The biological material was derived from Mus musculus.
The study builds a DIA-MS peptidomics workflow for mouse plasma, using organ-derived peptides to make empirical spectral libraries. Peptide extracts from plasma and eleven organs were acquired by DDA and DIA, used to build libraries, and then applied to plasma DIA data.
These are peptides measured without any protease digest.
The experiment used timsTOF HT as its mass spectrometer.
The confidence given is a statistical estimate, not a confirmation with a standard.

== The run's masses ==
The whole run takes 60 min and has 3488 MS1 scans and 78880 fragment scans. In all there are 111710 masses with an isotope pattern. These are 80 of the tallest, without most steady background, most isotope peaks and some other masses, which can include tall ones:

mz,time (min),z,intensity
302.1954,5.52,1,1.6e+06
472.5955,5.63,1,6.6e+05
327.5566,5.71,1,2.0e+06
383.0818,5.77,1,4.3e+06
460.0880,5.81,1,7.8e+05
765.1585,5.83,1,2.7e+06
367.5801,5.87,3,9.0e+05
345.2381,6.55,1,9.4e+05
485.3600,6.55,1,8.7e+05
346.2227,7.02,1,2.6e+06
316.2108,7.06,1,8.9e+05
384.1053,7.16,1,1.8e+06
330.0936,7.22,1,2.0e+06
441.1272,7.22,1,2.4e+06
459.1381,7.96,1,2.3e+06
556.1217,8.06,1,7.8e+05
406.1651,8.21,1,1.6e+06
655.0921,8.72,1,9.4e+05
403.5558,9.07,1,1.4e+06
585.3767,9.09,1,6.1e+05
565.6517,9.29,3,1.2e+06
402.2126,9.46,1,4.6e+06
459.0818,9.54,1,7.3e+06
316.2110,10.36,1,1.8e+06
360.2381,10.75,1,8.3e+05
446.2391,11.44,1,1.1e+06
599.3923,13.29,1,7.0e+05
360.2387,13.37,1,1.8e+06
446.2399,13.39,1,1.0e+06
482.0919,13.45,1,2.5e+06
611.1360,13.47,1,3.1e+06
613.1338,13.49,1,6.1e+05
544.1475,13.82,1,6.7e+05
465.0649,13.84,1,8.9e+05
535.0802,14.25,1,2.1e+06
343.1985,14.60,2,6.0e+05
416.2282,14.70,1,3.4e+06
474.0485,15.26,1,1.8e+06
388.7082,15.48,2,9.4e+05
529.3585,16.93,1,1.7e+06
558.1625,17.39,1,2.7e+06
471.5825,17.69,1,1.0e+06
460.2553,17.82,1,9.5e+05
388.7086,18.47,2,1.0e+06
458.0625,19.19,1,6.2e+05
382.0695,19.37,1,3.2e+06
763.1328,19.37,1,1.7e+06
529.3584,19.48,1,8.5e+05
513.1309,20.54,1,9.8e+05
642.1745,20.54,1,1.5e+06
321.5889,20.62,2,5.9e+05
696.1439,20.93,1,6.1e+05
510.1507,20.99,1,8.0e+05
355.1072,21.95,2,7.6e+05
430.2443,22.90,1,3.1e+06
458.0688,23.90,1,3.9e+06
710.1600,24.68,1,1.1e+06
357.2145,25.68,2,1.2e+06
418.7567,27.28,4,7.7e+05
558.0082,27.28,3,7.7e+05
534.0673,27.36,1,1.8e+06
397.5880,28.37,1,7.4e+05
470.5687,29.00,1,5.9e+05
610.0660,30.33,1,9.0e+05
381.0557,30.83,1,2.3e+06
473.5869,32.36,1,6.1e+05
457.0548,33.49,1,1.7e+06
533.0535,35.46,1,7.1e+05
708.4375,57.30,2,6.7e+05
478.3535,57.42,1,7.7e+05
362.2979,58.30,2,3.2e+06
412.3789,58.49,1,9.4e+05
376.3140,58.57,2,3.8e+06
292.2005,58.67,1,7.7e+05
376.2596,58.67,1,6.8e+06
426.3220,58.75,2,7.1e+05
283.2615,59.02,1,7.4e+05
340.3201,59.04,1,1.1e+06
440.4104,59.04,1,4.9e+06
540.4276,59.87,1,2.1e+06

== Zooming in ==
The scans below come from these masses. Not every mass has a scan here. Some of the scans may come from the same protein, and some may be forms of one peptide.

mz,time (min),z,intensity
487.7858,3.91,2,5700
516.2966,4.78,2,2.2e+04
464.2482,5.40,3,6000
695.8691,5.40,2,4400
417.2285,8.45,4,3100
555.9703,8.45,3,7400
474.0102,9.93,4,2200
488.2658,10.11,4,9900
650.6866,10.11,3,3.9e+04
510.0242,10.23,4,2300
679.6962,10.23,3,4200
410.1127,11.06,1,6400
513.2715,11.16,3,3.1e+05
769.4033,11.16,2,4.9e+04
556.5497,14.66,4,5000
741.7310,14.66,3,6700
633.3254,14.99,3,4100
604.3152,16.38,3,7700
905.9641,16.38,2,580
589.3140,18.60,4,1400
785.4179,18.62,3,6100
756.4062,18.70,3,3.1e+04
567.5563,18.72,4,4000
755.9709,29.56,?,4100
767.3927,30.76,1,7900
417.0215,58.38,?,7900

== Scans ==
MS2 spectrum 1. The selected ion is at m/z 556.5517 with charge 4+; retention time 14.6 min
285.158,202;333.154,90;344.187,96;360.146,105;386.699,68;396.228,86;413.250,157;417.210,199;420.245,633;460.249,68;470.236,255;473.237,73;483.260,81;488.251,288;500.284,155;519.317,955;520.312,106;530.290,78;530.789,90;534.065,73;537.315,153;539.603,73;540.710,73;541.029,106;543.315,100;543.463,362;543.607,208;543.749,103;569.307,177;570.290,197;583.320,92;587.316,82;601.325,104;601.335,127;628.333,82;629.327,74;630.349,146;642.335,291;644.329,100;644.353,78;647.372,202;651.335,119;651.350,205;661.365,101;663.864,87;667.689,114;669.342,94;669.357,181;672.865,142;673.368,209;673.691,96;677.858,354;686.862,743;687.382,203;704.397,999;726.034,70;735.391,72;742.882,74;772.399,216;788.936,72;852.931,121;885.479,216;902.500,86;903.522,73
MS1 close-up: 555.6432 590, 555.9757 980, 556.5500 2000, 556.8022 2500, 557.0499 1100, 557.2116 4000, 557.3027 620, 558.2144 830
Possible identities:
* GQVKSSGQLKSGGSAFGQVKSSV (prob. 99%)
Peak annotations: y4 at 420.25 | y5 +V at 519.32 | y6 +Q at 647.37 | y7 +G at 704.40 | b3 +GQV at 285.16 | b4 +K at 413.25 | b5 +S at 500.28 | b6 +S at 587.32 | b7 +G at 644.33 | b8 +Q at 772.40 | b8++ at 386.70 | b9 +L at 885.48 | b14++ at 651.35 | b15++ +A at 686.86 | b18++ +FGQ at 852.93 | b21+++ +VKS at 673.69 | y6-NH3 at 630.35 | y7-NH3++ at 344.19 | b4-NH3 at 396.23 | b5-NH3 at 483.26 | b6-H2O at 569.31 | b6-NH3 at 570.29 | b14-H2O++ at 642.34 | b15-H2O++ at 677.86 | internal-FGQ at 333.15

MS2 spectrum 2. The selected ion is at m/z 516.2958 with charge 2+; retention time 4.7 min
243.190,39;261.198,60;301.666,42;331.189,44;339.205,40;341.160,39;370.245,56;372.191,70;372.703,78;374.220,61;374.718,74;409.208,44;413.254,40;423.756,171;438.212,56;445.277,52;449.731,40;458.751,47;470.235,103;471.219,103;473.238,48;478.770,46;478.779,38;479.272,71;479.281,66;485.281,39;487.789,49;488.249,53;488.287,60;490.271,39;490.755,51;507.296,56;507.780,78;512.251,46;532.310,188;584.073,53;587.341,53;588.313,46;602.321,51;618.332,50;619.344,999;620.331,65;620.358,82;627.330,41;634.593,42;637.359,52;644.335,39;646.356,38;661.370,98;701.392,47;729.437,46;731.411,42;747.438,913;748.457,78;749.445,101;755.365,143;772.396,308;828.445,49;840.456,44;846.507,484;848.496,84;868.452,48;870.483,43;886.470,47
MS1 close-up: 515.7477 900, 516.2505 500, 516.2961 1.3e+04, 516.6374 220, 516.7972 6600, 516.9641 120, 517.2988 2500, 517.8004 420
Against scan 1, this peptide measures about 1191.60 Da lighter. The peaks in common include that scan's b4, b7 and b8.
Possible identities:
* GQVKSSGQLK (prob. 99%)
Peak annotations: y4 at 445.28 | y5 +S at 532.31 | y6 +S at 619.34 | y7 +K at 747.44 | y7++ at 374.22 | y8 +V at 846.51 | y8++ at 423.76 | y9++ +Q at 487.79 | b4 at 413.25 | b7 +SSG at 644.34 | b8 +Q at 772.40 | y3-H2O at 370.25 | y6-NH3 at 602.32 | y6-NH3++ at 301.67 | y7-H2O at 729.44 | y9-H2O++ at 478.78 | y9-NH3++ at 479.27 | b8-NH3 at 755.37 | b9-NH3 at 868.45 | prec-H2O++ at 507.30 | prec-NH3++ at 507.78 | y9++ iso1 at 488.29

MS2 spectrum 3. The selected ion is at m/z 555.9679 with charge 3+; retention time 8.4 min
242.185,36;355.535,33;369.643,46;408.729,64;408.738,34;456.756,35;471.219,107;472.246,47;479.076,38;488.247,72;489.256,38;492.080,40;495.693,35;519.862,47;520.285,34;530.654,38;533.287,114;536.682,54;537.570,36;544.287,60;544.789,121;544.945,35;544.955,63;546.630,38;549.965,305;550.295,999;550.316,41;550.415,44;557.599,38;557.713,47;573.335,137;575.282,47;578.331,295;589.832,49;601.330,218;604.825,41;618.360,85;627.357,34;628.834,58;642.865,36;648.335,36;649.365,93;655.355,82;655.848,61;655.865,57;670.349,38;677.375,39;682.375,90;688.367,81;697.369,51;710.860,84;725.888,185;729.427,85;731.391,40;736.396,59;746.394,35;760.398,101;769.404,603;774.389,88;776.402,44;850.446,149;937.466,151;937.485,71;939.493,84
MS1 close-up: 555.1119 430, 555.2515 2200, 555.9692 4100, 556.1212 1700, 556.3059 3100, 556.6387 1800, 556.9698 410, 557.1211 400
Possible identities:
* KSSGQLKSGGSAFGQVK (prob. 99%)
Peak annotations: y5 at 578.33 | y6 +A at 649.37 | y7 +S at 736.40 | y9 +GG at 850.45 | y10 +S at 937.47 | y11++ +K at 533.29 | y12++ +L at 589.83 | y14++ +GQ at 682.38 | y15++ +S at 725.89 | y16++ +S at 769.40 | b5 at 488.25 | b6 +L at 601.33 | b7 +K at 729.43 | b8++ +S at 408.73 | b12++ at 544.79 | b15++ +FGQ at 710.86 | b16++ +V at 760.40 | y8-NH3 at 776.40 | b5-NH3 at 471.22 | b10-H2O++ at 456.76 | a6 at 573.34 | prec-H2O+++ at 549.97 | prec-NH3+++ at 550.30 | internal-LK at 242.19

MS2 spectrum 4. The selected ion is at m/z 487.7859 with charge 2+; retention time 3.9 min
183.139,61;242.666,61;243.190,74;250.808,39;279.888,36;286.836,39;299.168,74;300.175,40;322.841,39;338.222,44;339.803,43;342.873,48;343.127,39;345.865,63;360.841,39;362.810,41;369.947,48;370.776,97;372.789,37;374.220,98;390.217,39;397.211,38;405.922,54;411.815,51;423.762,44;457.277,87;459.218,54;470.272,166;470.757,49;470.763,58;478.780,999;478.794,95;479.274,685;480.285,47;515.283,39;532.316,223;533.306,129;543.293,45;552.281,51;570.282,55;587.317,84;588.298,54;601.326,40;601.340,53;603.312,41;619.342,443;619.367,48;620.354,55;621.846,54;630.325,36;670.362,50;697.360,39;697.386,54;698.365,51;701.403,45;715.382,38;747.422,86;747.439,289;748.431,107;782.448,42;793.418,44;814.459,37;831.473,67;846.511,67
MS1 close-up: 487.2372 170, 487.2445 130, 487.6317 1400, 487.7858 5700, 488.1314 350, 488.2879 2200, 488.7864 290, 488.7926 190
Against scan 2, this peptide measures about 57.02 Da lighter. The peaks in common include scan 2's y5, y6, y7, y7++, y8 and y8++. Moved by the same mass: scan 2's b7 to 587.32 (b6 here), b8 to 715.38 (b7 here).
Possible identities:
* QVKSSGQLK (prob. 99%)
Peak annotations: y5 at 532.32 | y6 +S at 619.34 | y7 +K at 747.44 | y7++ at 374.22 | y8 +V at 846.51 | y8++ at 423.76 | b6 at 587.32 | b7 +Q at 715.38 | y5-NH3 at 515.28 | y6-H2O at 601.33 | b3-H2O at 338.22 | b6-NH3 at 570.28 | b7-H2O at 697.36 | b7-NH3 at 698.37 | prec-H2O++ at 478.78 | prec-NH3++ at 479.27

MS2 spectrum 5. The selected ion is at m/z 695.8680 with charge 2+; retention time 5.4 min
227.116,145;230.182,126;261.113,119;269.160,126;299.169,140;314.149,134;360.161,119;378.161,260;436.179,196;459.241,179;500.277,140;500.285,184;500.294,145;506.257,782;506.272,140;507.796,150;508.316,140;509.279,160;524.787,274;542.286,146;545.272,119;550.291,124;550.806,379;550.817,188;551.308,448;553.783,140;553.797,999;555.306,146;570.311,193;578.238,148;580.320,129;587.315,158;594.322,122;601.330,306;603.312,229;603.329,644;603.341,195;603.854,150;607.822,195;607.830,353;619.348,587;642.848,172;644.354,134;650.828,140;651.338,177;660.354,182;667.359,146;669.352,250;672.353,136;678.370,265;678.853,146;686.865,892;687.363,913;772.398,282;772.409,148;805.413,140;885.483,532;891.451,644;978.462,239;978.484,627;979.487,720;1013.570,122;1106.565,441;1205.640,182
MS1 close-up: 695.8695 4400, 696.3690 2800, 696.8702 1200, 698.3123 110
Against scan 2, this peptide measures about 359.14 Da heavier. Recurring here: scan 2's b8. Shifted by that mass, divided by the ion's charge: that scan's y5 to 891.45 (y10 here), y6 to 978.48 (y11 here), y7 to 1106.57 (y12 here), y7++ to 553.80 (y12++ here), y8 to 1205.64 (y13 here).
Possible identities:
* GQVKSSGQLKSGGSA (prob. 99%)
Peak annotations: y5 at 378.16 | y6 +K at 506.26 | y7 +L at 619.35 | y10 +SGQ at 891.45 | y11 +S at 978.48 | y12 +K at 1106.57 | y12++ at 553.80 | y13 +V at 1205.64 | y13++ at 603.33 | y14++ +Q at 667.36 | b5 at 500.29 | b6 +S at 587.32 | b8 +GQ at 772.40 | b9 +L at 885.48 | b10 +K at 1013.57 | b11++ +S at 550.81 | b13++ +GG at 607.83 | b14++ +S at 651.34 | y7-H2O at 601.33 | y12-NH3++ at 545.27 | y13-H2O++ at 594.32 | b11-NH3++ at 542.29 | b12-H2O++ at 570.31 | prec-H2O++ at 686.87 | prec-NH3++ at 687.36 | internal-GQL at 299.17 | b11++ iso1 at 551.31 | y11 iso1 at 979.49

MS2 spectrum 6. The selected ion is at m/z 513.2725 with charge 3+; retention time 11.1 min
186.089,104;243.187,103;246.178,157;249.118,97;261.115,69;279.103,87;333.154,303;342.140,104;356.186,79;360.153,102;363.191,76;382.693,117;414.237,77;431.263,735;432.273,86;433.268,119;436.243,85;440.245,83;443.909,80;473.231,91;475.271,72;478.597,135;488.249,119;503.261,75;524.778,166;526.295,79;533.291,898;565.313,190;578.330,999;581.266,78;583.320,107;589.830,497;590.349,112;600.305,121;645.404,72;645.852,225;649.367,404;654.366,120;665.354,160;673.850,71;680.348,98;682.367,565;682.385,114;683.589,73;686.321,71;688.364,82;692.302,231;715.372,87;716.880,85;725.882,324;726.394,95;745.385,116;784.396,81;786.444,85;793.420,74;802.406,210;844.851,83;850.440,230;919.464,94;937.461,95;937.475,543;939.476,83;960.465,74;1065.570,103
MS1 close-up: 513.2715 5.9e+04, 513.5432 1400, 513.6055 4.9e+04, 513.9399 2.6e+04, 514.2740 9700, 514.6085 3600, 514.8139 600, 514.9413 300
Relative to scan 3, this peptide measures about 128.09 Da lighter. Recurring here: scan 3's y5, y6, y9, y10, y11++, y12++, y14++ and y15++. Shifted by that mass: scan 3's b5 to 360.15 (b4 here).
Possible identities:
* SSGQLKSGGSAFGQVK (prob. 99%)
Peak annotations: y2 +VK at 246.18 | y4 +GQ at 431.26 | y5 +F at 578.33 | y6 +A at 649.37 | y8 +GS at 793.42 | y9 +G at 850.44 | y10 +S at 937.48 | y11 +K at 1065.57 | y11++ at 533.29 | y12++ +L at 589.83 | y13+++ +Q at 436.24 | y14++ +G at 682.37 | y15++ +S at 725.88 | b4 at 360.15 | b5 +L at 473.23 | b7 +KS at 688.36 | b8 +G at 745.39 | b9 +G at 802.41 | b11 +SA at 960.47 | y4-NH3 at 414.24 | y10-H2O at 919.46 | y11-NH3++ at 524.78 | y14-NH3++ at 673.85 | y15-H2O++ at 716.88 | b4-H2O at 342.14 | b6-H2O at 583.32 | b9-H2O at 784.40 | internal-GQ at 186.09 | internal-FGQ at 333.15

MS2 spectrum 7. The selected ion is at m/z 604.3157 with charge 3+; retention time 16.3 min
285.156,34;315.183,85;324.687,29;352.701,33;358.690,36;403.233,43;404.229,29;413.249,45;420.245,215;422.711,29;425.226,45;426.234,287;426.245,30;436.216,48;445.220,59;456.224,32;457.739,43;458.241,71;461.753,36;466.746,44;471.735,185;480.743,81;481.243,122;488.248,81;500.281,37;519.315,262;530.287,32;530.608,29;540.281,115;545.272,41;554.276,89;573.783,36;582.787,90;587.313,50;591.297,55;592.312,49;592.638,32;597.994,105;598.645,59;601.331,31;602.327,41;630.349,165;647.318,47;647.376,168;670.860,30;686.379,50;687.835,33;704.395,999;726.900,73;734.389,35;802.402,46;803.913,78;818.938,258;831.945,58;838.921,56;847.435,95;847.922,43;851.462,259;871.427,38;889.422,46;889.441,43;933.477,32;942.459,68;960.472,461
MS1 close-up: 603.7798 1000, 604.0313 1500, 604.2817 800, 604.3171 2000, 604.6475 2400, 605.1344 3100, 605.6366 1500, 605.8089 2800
Compared with scan 6, the neutral mass is about 273.13 Da heavier. The peaks in common include that scan's b9 and b11. Shifted by that mass, divided by the ion's charge: scan 6's y2 to 519.32 (y5 here), y4 to 704.40 (y7 here), y5 to 851.46 (y8 here), y14++ to 818.94 (y17++ here).
Possible identities:
* SSGQLKSGGSAFGQVKSSV (prob. 99%)
Peak annotations: y4 at 420.25 | y5 +V at 519.32 | y6 +Q at 647.38 | y7 +G at 704.40 | y7++ at 352.70 | y8 +F at 851.46 | y8++ at 426.23 | y9++ +A at 461.75 | y17++ at 818.94 | b6 at 601.33 | b9 +SGG at 802.40 | b10 +S at 889.44 | b10++ at 445.22 | b11 +A at 960.47 | b11++ at 480.74 | b12++ +F at 554.28 | b13++ +G at 582.79 | b17++ at 803.91 | b18++ +S at 847.44 | y6-NH3 at 630.35 | y6-H2O++ at 315.18 | y7-H2O at 686.38 | b10-H2O at 871.43 | b10-H2O++ at 436.22 | b11-H2O at 942.46 | b11-H2O++ at 471.74 | b12-H2O++ at 545.27 | b13-H2O++ at 573.78 | b15-NH3++ at 687.84 | b18-NH3++ at 838.92 | prec-NH3+++ at 598.65 | internal-GQV at 285.16 | internal-GQVK at 413.25

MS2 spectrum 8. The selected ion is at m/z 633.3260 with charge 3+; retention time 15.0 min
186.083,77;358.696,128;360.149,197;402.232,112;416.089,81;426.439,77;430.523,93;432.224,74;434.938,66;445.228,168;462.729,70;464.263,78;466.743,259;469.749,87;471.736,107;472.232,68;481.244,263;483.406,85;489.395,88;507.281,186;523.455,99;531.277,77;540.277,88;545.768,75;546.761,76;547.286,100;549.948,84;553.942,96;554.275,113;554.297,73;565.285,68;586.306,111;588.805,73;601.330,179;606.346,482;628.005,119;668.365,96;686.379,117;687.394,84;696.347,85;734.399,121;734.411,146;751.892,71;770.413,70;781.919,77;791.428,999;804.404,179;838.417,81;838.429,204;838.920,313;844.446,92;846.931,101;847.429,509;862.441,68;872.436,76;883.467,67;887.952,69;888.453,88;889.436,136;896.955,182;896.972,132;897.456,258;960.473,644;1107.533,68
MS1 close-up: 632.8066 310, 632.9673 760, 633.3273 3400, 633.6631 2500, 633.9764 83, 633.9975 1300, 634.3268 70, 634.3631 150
Compared with scan 7, the neutral mass is about 87.03 Da heavier. The peaks in common include scan 7's b6, b10, b10++, b11, b12++ and b18++. Shifted by that mass, divided by the ion's charge: scan 7's y4 to 507.28 (y5 here), y5 to 606.35 (y6 here), y6 to 734.40 (y7 here), y7 to 791.43 (y8 here), y8++ to 469.75 (y9++ here).
Possible identities:
* SSGQLKSGGSAFGQVKSSVS (prob. 99%)
Peak annotations: y5 at 507.28 | y6 +V at 606.35 | y7 +Q at 734.40 | y8 +G at 791.43 | y9++ +F at 469.75 | y18++ at 862.44 | b4 at 360.15 | b6 +LK at 601.33 | b10 at 889.44 | b10++ at 445.23 | b11 +A at 960.47 | b12 +F at 1107.53 | b12++ at 554.28 | b15++ +GQV at 696.35 | b18++ +KSS at 847.43 | b19++ +V at 896.96 | y7-H2O++ at 358.70 | y11-NH3++ at 540.28 | y19-NH3++ at 897.46 | b11-H2O++ at 471.74 | b11-NH3++ at 472.23 | b12-NH3++ at 545.77 | b16-NH3++ at 751.89 | b18-H2O++ at 838.43 | b18-NH3++ at 838.92 | b19-H2O++ at 887.95 | b19-NH3++ at 888.45 | internal-VKSS at 402.23 | internal-FGQV at 432.22

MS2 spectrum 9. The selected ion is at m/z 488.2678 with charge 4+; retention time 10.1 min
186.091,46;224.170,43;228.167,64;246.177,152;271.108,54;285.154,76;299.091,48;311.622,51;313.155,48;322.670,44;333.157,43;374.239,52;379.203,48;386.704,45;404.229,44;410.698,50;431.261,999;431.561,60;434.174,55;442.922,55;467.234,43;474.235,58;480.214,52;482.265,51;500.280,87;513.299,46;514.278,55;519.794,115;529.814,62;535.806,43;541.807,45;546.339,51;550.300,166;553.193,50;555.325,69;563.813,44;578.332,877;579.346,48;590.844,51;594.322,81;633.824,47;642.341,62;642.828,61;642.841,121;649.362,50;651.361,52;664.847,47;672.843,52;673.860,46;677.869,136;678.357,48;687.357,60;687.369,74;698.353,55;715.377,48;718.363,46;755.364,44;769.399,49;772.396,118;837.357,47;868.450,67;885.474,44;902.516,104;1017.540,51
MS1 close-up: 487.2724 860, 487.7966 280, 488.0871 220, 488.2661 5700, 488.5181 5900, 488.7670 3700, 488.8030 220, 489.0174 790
Against scan 1, the neutral mass is about 273.14 Da lighter. The peaks in common include that scan's b3, b5, b8, b8++ and b9. Shifted by that mass: that scan's y5 to 246.18 (y2 here), y6 to 374.24 (y3 here), y7 to 431.26 (y4 here).
Possible identities:
* GQVKSSGQLKSGGSAFGQVK (prob. 99%)
Peak annotations: y2 +VK at 246.18 | y3 +Q at 374.24 | y4 +G at 431.26 | y5 +F at 578.33 | y6 +A at 649.36 | y16++ at 769.40 | b2 +GQ at 186.09 | b3 +V at 285.15 | b5 +KS at 500.28 | b7++ +SG at 322.67 | b8 +Q at 772.40 | b8++ at 386.70 | b9 +L at 885.47 | y14-NH3++ at 673.86 | b5-H2O at 482.27 | b8-NH3 at 755.36 | b9-NH3 at 868.45 | b11-H2O++ at 541.81 | b14-H2O++ at 642.34 | b14-NH3++ at 642.83 | b15-NH3++ at 678.36 | internal-FGQ at 333.16

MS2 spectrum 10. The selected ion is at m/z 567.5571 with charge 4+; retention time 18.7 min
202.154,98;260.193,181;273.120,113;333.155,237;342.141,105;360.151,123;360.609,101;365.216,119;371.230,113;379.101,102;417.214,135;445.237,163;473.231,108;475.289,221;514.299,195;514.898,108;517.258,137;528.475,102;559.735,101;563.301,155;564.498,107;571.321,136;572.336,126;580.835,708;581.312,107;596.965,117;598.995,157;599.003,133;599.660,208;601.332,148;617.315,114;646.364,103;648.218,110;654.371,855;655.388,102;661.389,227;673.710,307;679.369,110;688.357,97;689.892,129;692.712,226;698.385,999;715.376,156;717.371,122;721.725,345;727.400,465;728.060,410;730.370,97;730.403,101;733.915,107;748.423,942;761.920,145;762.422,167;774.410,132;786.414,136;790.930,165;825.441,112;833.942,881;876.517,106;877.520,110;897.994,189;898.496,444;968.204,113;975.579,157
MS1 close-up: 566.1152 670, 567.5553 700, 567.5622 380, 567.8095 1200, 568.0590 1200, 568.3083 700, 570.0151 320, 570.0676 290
Compared with scan 8, this peptide measures about 369.24 Da heavier. The peaks in common include that scan's b4 and b6. Shifted by that mass, divided by the ion's charge: that scan's y5 to 876.52 (y8 here), y6 to 975.58 (y9 here), y9++ to 654.37 (y12++ here).
Possible identities:
* SSGQLKSGGSAFGQVKSSVSQIK (prob. 99%)
Peak annotations: y2 +IK at 260.19 | y4 +SQ at 475.29 | y6 +SV at 661.39 | y7 +S at 748.42 | y8 +K at 876.52 | y9 +V at 975.58 | y11++ +GQ at 580.84 | y12++ +F at 654.37 | y13++ +A at 689.89 | y15++ +GS at 761.92 | y17++ +SG at 833.94 | y18++ +K at 897.99 | y18+++ at 599.00 | y20+++ +QL at 679.37 | y21+++ +G at 698.39 | y22+++ +S at 727.40 | b4 at 360.15 | b5 +L at 473.23 | b6 +K at 601.33 | b7 +S at 688.36 | y3-NH3 at 371.23 | y7-H2O at 730.40 | y17-NH3++ at 825.44 | b4-H2O at 342.14 | prec-NH3++++ at 563.30 | internal-SGQ at 273.12 | internal-FGQ at 333.16 | y15++ iso1 at 762.42 | y8 iso1 at 877.52

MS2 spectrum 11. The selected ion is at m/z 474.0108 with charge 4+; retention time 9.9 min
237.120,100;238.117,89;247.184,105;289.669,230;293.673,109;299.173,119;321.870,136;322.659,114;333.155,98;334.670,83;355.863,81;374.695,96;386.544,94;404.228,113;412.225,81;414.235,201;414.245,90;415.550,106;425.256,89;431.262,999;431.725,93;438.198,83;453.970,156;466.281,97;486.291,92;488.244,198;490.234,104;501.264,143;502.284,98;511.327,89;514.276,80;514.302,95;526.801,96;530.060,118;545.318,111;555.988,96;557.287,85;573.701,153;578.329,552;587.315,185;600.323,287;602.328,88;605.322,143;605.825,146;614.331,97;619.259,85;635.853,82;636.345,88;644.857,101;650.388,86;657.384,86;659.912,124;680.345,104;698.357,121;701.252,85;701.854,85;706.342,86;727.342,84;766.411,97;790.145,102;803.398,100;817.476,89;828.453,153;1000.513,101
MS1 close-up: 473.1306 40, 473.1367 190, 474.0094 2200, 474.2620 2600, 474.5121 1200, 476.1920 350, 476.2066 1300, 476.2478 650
Against scan 9, this peptide measures about 57.03 Da lighter. Shared peaks include that scan's y4 and y5. Moved by the same mass: scan 9's b9 to 828.45 (b8 here).
Possible identities:
* QVKSSGQLKSGGSAFGQVK (prob. 90%)
Peak annotations: y4 at 431.26 | y5 +F at 578.33 | y5++ at 289.67 | y11+++ at 355.86 | b6 at 587.32 | b8 +QL at 828.45 | b12+++ at 386.54 | b13+++ +S at 415.55 | y4-NH3 at 414.24 | y13-H2O++ at 644.86 | b4-H2O at 425.26 | b7-NH3 at 698.36 | b13-NH3++ at 614.33 | internal-GQL at 299.17 | internal-FGQ at 333.16

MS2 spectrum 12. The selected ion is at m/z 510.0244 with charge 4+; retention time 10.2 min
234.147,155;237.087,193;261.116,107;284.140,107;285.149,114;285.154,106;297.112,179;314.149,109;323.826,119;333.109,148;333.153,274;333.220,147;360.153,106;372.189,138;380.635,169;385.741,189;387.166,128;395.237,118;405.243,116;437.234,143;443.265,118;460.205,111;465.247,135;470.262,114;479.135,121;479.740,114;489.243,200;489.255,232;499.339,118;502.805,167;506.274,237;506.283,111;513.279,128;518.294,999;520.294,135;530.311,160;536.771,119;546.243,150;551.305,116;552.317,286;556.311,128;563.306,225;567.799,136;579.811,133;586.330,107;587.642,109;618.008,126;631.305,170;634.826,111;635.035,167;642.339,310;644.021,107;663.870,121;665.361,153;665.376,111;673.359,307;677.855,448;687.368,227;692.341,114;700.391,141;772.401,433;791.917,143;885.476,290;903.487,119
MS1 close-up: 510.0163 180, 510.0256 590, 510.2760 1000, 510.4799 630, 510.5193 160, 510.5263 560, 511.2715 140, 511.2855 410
Against scan 9, the neutral mass is about 87.03 Da heavier. Recurring here: that scan's b3, b8 and b9. Moved by the same mass: scan 9's y4 to 518.29 (y5 here), y5 to 665.36 (y6 here).
Possible identities:
* GQVKSSGQLKSGGSAFGQVKS (prob. 99%)
Peak annotations: y2 +KS at 234.15 | y3 +V at 333.22 | y5 +GQ at 518.29 | y6 +F at 665.36 | y14+++ at 465.25 | y16+++ +SG at 513.28 | y19+++ +VKS at 618.01 | b3 +GQV at 285.15 | b8 at 772.40 | b9 +L at 885.48 | y4-H2O at 443.27 | y12-H2O++ at 567.80 | b4-H2O at 395.24 | b14-H2O++ at 642.34 | b15-H2O++ at 677.86 | internal-SSGQ at 360.15

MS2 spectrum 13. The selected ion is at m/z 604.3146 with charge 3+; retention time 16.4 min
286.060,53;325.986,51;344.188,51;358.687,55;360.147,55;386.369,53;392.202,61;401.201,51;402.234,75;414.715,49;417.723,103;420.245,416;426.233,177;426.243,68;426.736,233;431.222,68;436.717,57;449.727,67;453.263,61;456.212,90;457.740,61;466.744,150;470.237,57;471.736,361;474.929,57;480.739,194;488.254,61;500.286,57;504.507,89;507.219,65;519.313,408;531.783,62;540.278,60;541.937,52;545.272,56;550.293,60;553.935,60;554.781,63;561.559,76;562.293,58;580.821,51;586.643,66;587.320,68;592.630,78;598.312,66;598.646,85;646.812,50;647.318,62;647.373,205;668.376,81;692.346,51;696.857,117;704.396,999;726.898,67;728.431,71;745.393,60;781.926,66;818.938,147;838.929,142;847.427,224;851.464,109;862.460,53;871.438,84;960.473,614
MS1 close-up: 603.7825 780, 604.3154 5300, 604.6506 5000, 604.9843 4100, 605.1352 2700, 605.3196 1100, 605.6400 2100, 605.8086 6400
Same precursor as scan 7 and at about the same time. Shared peaks include that scan's b18++, y4, y5, y6, y7, y8, y8++ and y17++.
Possible identities:
* SSGQLKSGGSAFGQVKSSV (prob. 99%)
Peak annotations: y4 at 420.25 | y5 +V at 519.31 | y6 +Q at 647.37 | y7 +G at 704.40 | y8 +F at 851.46 | y8++ at 426.23 | y12++ at 562.29 | y17++ at 818.94 | y18++ +S at 862.46 | b4 at 360.15 | b8 at 745.39 | b11 +GSA at 960.47 | b11++ at 480.74 | b14++ +FGQ at 646.81 | b18++ at 847.43 | y4-H2O at 402.23 | y7-NH3++ at 344.19 | y8-NH3++ at 417.72 | y16-NH3++ at 781.93 | b5-NH3 at 456.21 | b10-H2O at 871.44 | b10-NH3++ at 436.72 | b11-H2O++ at 471.74 | b12-H2O++ at 545.27 | b18-NH3++ at 838.93 | prec-H2O+++ at 598.31 | prec-NH3+++ at 598.65 | b14++ iso1 at 647.32

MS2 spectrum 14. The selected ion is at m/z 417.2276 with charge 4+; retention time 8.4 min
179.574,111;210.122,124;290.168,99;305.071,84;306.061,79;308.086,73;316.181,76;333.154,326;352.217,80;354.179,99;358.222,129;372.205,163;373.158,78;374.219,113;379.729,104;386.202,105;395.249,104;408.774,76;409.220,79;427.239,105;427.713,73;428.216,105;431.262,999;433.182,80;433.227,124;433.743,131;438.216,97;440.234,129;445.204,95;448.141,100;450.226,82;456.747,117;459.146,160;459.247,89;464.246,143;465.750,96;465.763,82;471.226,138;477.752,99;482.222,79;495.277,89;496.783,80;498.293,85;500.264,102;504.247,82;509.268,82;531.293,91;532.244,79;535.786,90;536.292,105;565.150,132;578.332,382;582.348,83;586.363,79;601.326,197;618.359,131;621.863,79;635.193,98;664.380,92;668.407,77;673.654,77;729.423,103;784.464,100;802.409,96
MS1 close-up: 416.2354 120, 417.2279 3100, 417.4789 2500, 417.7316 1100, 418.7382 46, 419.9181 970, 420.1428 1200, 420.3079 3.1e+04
Same neutral mass as scan 3, in a different charge state and at about the same time. Recurring here: that scan's b6, b7 and y5.
Possible identities:
* KSSGQLKSGGSAFGQVK (prob. 90%)
Peak annotations: y4 at 431.26 | y5 +F at 578.33 | b6 at 601.33 | b7 +K at 729.42 | b10++ +SGG at 465.75 | b11++ +S at 509.27 | b5-NH3 at 471.23 | b10-H2O++ at 456.75 | b11-H2O++ at 500.26 | b12-H2O++ at 535.79 | internal-FGQ at 333.15 | internal-SGQL at 386.20 | b12-H2O++ iso1 at 536.29

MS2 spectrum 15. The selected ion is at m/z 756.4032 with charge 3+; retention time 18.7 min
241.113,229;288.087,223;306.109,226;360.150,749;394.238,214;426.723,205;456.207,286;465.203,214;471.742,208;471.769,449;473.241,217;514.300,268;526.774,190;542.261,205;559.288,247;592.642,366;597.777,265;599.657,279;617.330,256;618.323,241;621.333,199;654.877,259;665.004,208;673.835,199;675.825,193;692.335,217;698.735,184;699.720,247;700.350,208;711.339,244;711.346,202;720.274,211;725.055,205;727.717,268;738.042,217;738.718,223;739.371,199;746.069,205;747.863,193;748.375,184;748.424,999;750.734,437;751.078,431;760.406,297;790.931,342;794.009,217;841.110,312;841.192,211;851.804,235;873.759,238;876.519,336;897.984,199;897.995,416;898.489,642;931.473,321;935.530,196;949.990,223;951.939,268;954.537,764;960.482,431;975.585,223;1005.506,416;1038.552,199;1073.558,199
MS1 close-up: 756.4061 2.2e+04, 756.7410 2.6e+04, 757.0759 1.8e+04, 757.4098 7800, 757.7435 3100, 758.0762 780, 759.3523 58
The same neutral mass as scan 10, in a different charge state and at about the same time. The peaks in common include scan 10's b4, b5, y7, y8, y9 and y18++.
Possible identities:
* SSGQLKSGGSAFGQVKSSVSQIK (prob. 90%)
Peak annotations: y7 at 748.42 | y8 +K at 876.52 | y9 +V at 975.59 | y18++ at 897.98 | y19++ +L at 954.54 | b4 at 360.15 | b5 +L at 473.24 | b11 at 960.48 | b16++ at 760.41 | y21-NH3++ at 1038.55 | b5-NH3 at 456.21 | b11-H2O++ at 471.74 | b20-H2O++ at 931.47 | prec-NH3+++ at 750.73

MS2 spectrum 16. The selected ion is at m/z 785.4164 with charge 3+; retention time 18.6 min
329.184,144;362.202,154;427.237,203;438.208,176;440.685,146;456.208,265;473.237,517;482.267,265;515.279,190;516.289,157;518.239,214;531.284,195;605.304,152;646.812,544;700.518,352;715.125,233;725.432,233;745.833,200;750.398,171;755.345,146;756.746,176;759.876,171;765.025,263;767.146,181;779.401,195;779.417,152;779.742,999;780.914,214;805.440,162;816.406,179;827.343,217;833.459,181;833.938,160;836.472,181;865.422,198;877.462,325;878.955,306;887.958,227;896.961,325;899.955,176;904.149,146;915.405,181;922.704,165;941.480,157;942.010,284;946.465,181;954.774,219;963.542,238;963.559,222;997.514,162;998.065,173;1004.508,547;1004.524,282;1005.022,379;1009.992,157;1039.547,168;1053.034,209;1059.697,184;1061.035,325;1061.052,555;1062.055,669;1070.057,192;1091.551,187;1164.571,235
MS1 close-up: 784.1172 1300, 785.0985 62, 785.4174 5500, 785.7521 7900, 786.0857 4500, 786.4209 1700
Against scan 10, the neutral mass is about 87.03 Da heavier. Shared peaks include scan 10's b5. Shifted by that mass, divided by the ion's charge: that scan's y8 to 963.54 (y9 here), y15++ to 805.44 (y16++ here), y17++ to 877.46 (y18++ here).
Possible identities:
* SSGQLKSGGSAFGQVKSSVSQIKS (prob. 90%)
Peak annotations: y9 at 963.54 | y16++ at 805.44 | y17++ +G at 833.94 | y18++ +S at 877.46 | y20++ +LK at 998.07 | b5 at 473.24 | b13 at 1164.57 | b14++ +Q at 646.81 | b19++ at 896.96 | b21++ +SQ at 1004.51 | b22++ +I at 1061.05 | b5-NH3 at 456.21 | b19-H2O++ at 887.96 | prec-H2O+++ at 779.42 | prec-NH3+++ at 779.74 | internal-SQI at 329.18

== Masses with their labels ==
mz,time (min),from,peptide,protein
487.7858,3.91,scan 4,QVKSSGQLK,Semg1
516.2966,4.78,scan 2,GQVKSSGQLK,Semg1
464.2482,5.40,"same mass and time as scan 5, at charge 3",GQVKSSGQLKSGGSA,Semg1
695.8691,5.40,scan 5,GQVKSSGQLKSGGSA,Semg1
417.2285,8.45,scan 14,KSSGQLKSGGSAFGQVK,Semg1
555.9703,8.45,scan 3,KSSGQLKSGGSAFGQVK,Semg1
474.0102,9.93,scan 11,QVKSSGQLKSGGSAFGQVK,Semg1
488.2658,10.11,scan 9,GQVKSSGQLKSGGSAFGQVK,Semg1
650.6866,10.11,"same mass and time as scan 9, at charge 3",GQVKSSGQLKSGGSAFGQVK,Semg1
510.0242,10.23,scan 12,GQVKSSGQLKSGGSAFGQVKS,Semg1
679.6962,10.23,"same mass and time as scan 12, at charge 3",GQVKSSGQLKSGGSAFGQVKS,Semg1
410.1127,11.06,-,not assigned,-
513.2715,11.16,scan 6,SSGQLKSGGSAFGQVK,Semg1
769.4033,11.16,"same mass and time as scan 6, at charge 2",SSGQLKSGGSAFGQVK,Semg1
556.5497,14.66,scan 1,GQVKSSGQLKSGGSAFGQVKSSV,Semg1
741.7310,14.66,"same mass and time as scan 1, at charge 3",GQVKSSGQLKSGGSAFGQVKSSV,Semg1
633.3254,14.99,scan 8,SSGQLKSGGSAFGQVKSSVS,Semg1
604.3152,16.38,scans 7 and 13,SSGQLKSGGSAFGQVKSSV,Semg1
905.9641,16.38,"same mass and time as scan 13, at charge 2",SSGQLKSGGSAFGQVKSSV,Semg1
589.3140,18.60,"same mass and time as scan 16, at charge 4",SSGQLKSGGSAFGQVKSSVSQIKS,Semg1
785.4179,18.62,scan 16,SSGQLKSGGSAFGQVKSSVSQIKS,Semg1
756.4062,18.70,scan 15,SSGQLKSGGSAFGQVKSSVSQIK,Semg1
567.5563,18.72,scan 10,SSGQLKSGGSAFGQVKSSVSQIK,Semg1
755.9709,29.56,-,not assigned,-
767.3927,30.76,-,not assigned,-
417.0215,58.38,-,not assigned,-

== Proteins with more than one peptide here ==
- Scans 1, 2, 3, 4, 5, 6, 7, 8, 9, 10, 11, 12, 13, 14, 15 and 16: 13 peptides of Svs2 protein (Semg1, Q3B802). These scans cover residues 116-143 of its 409 residues.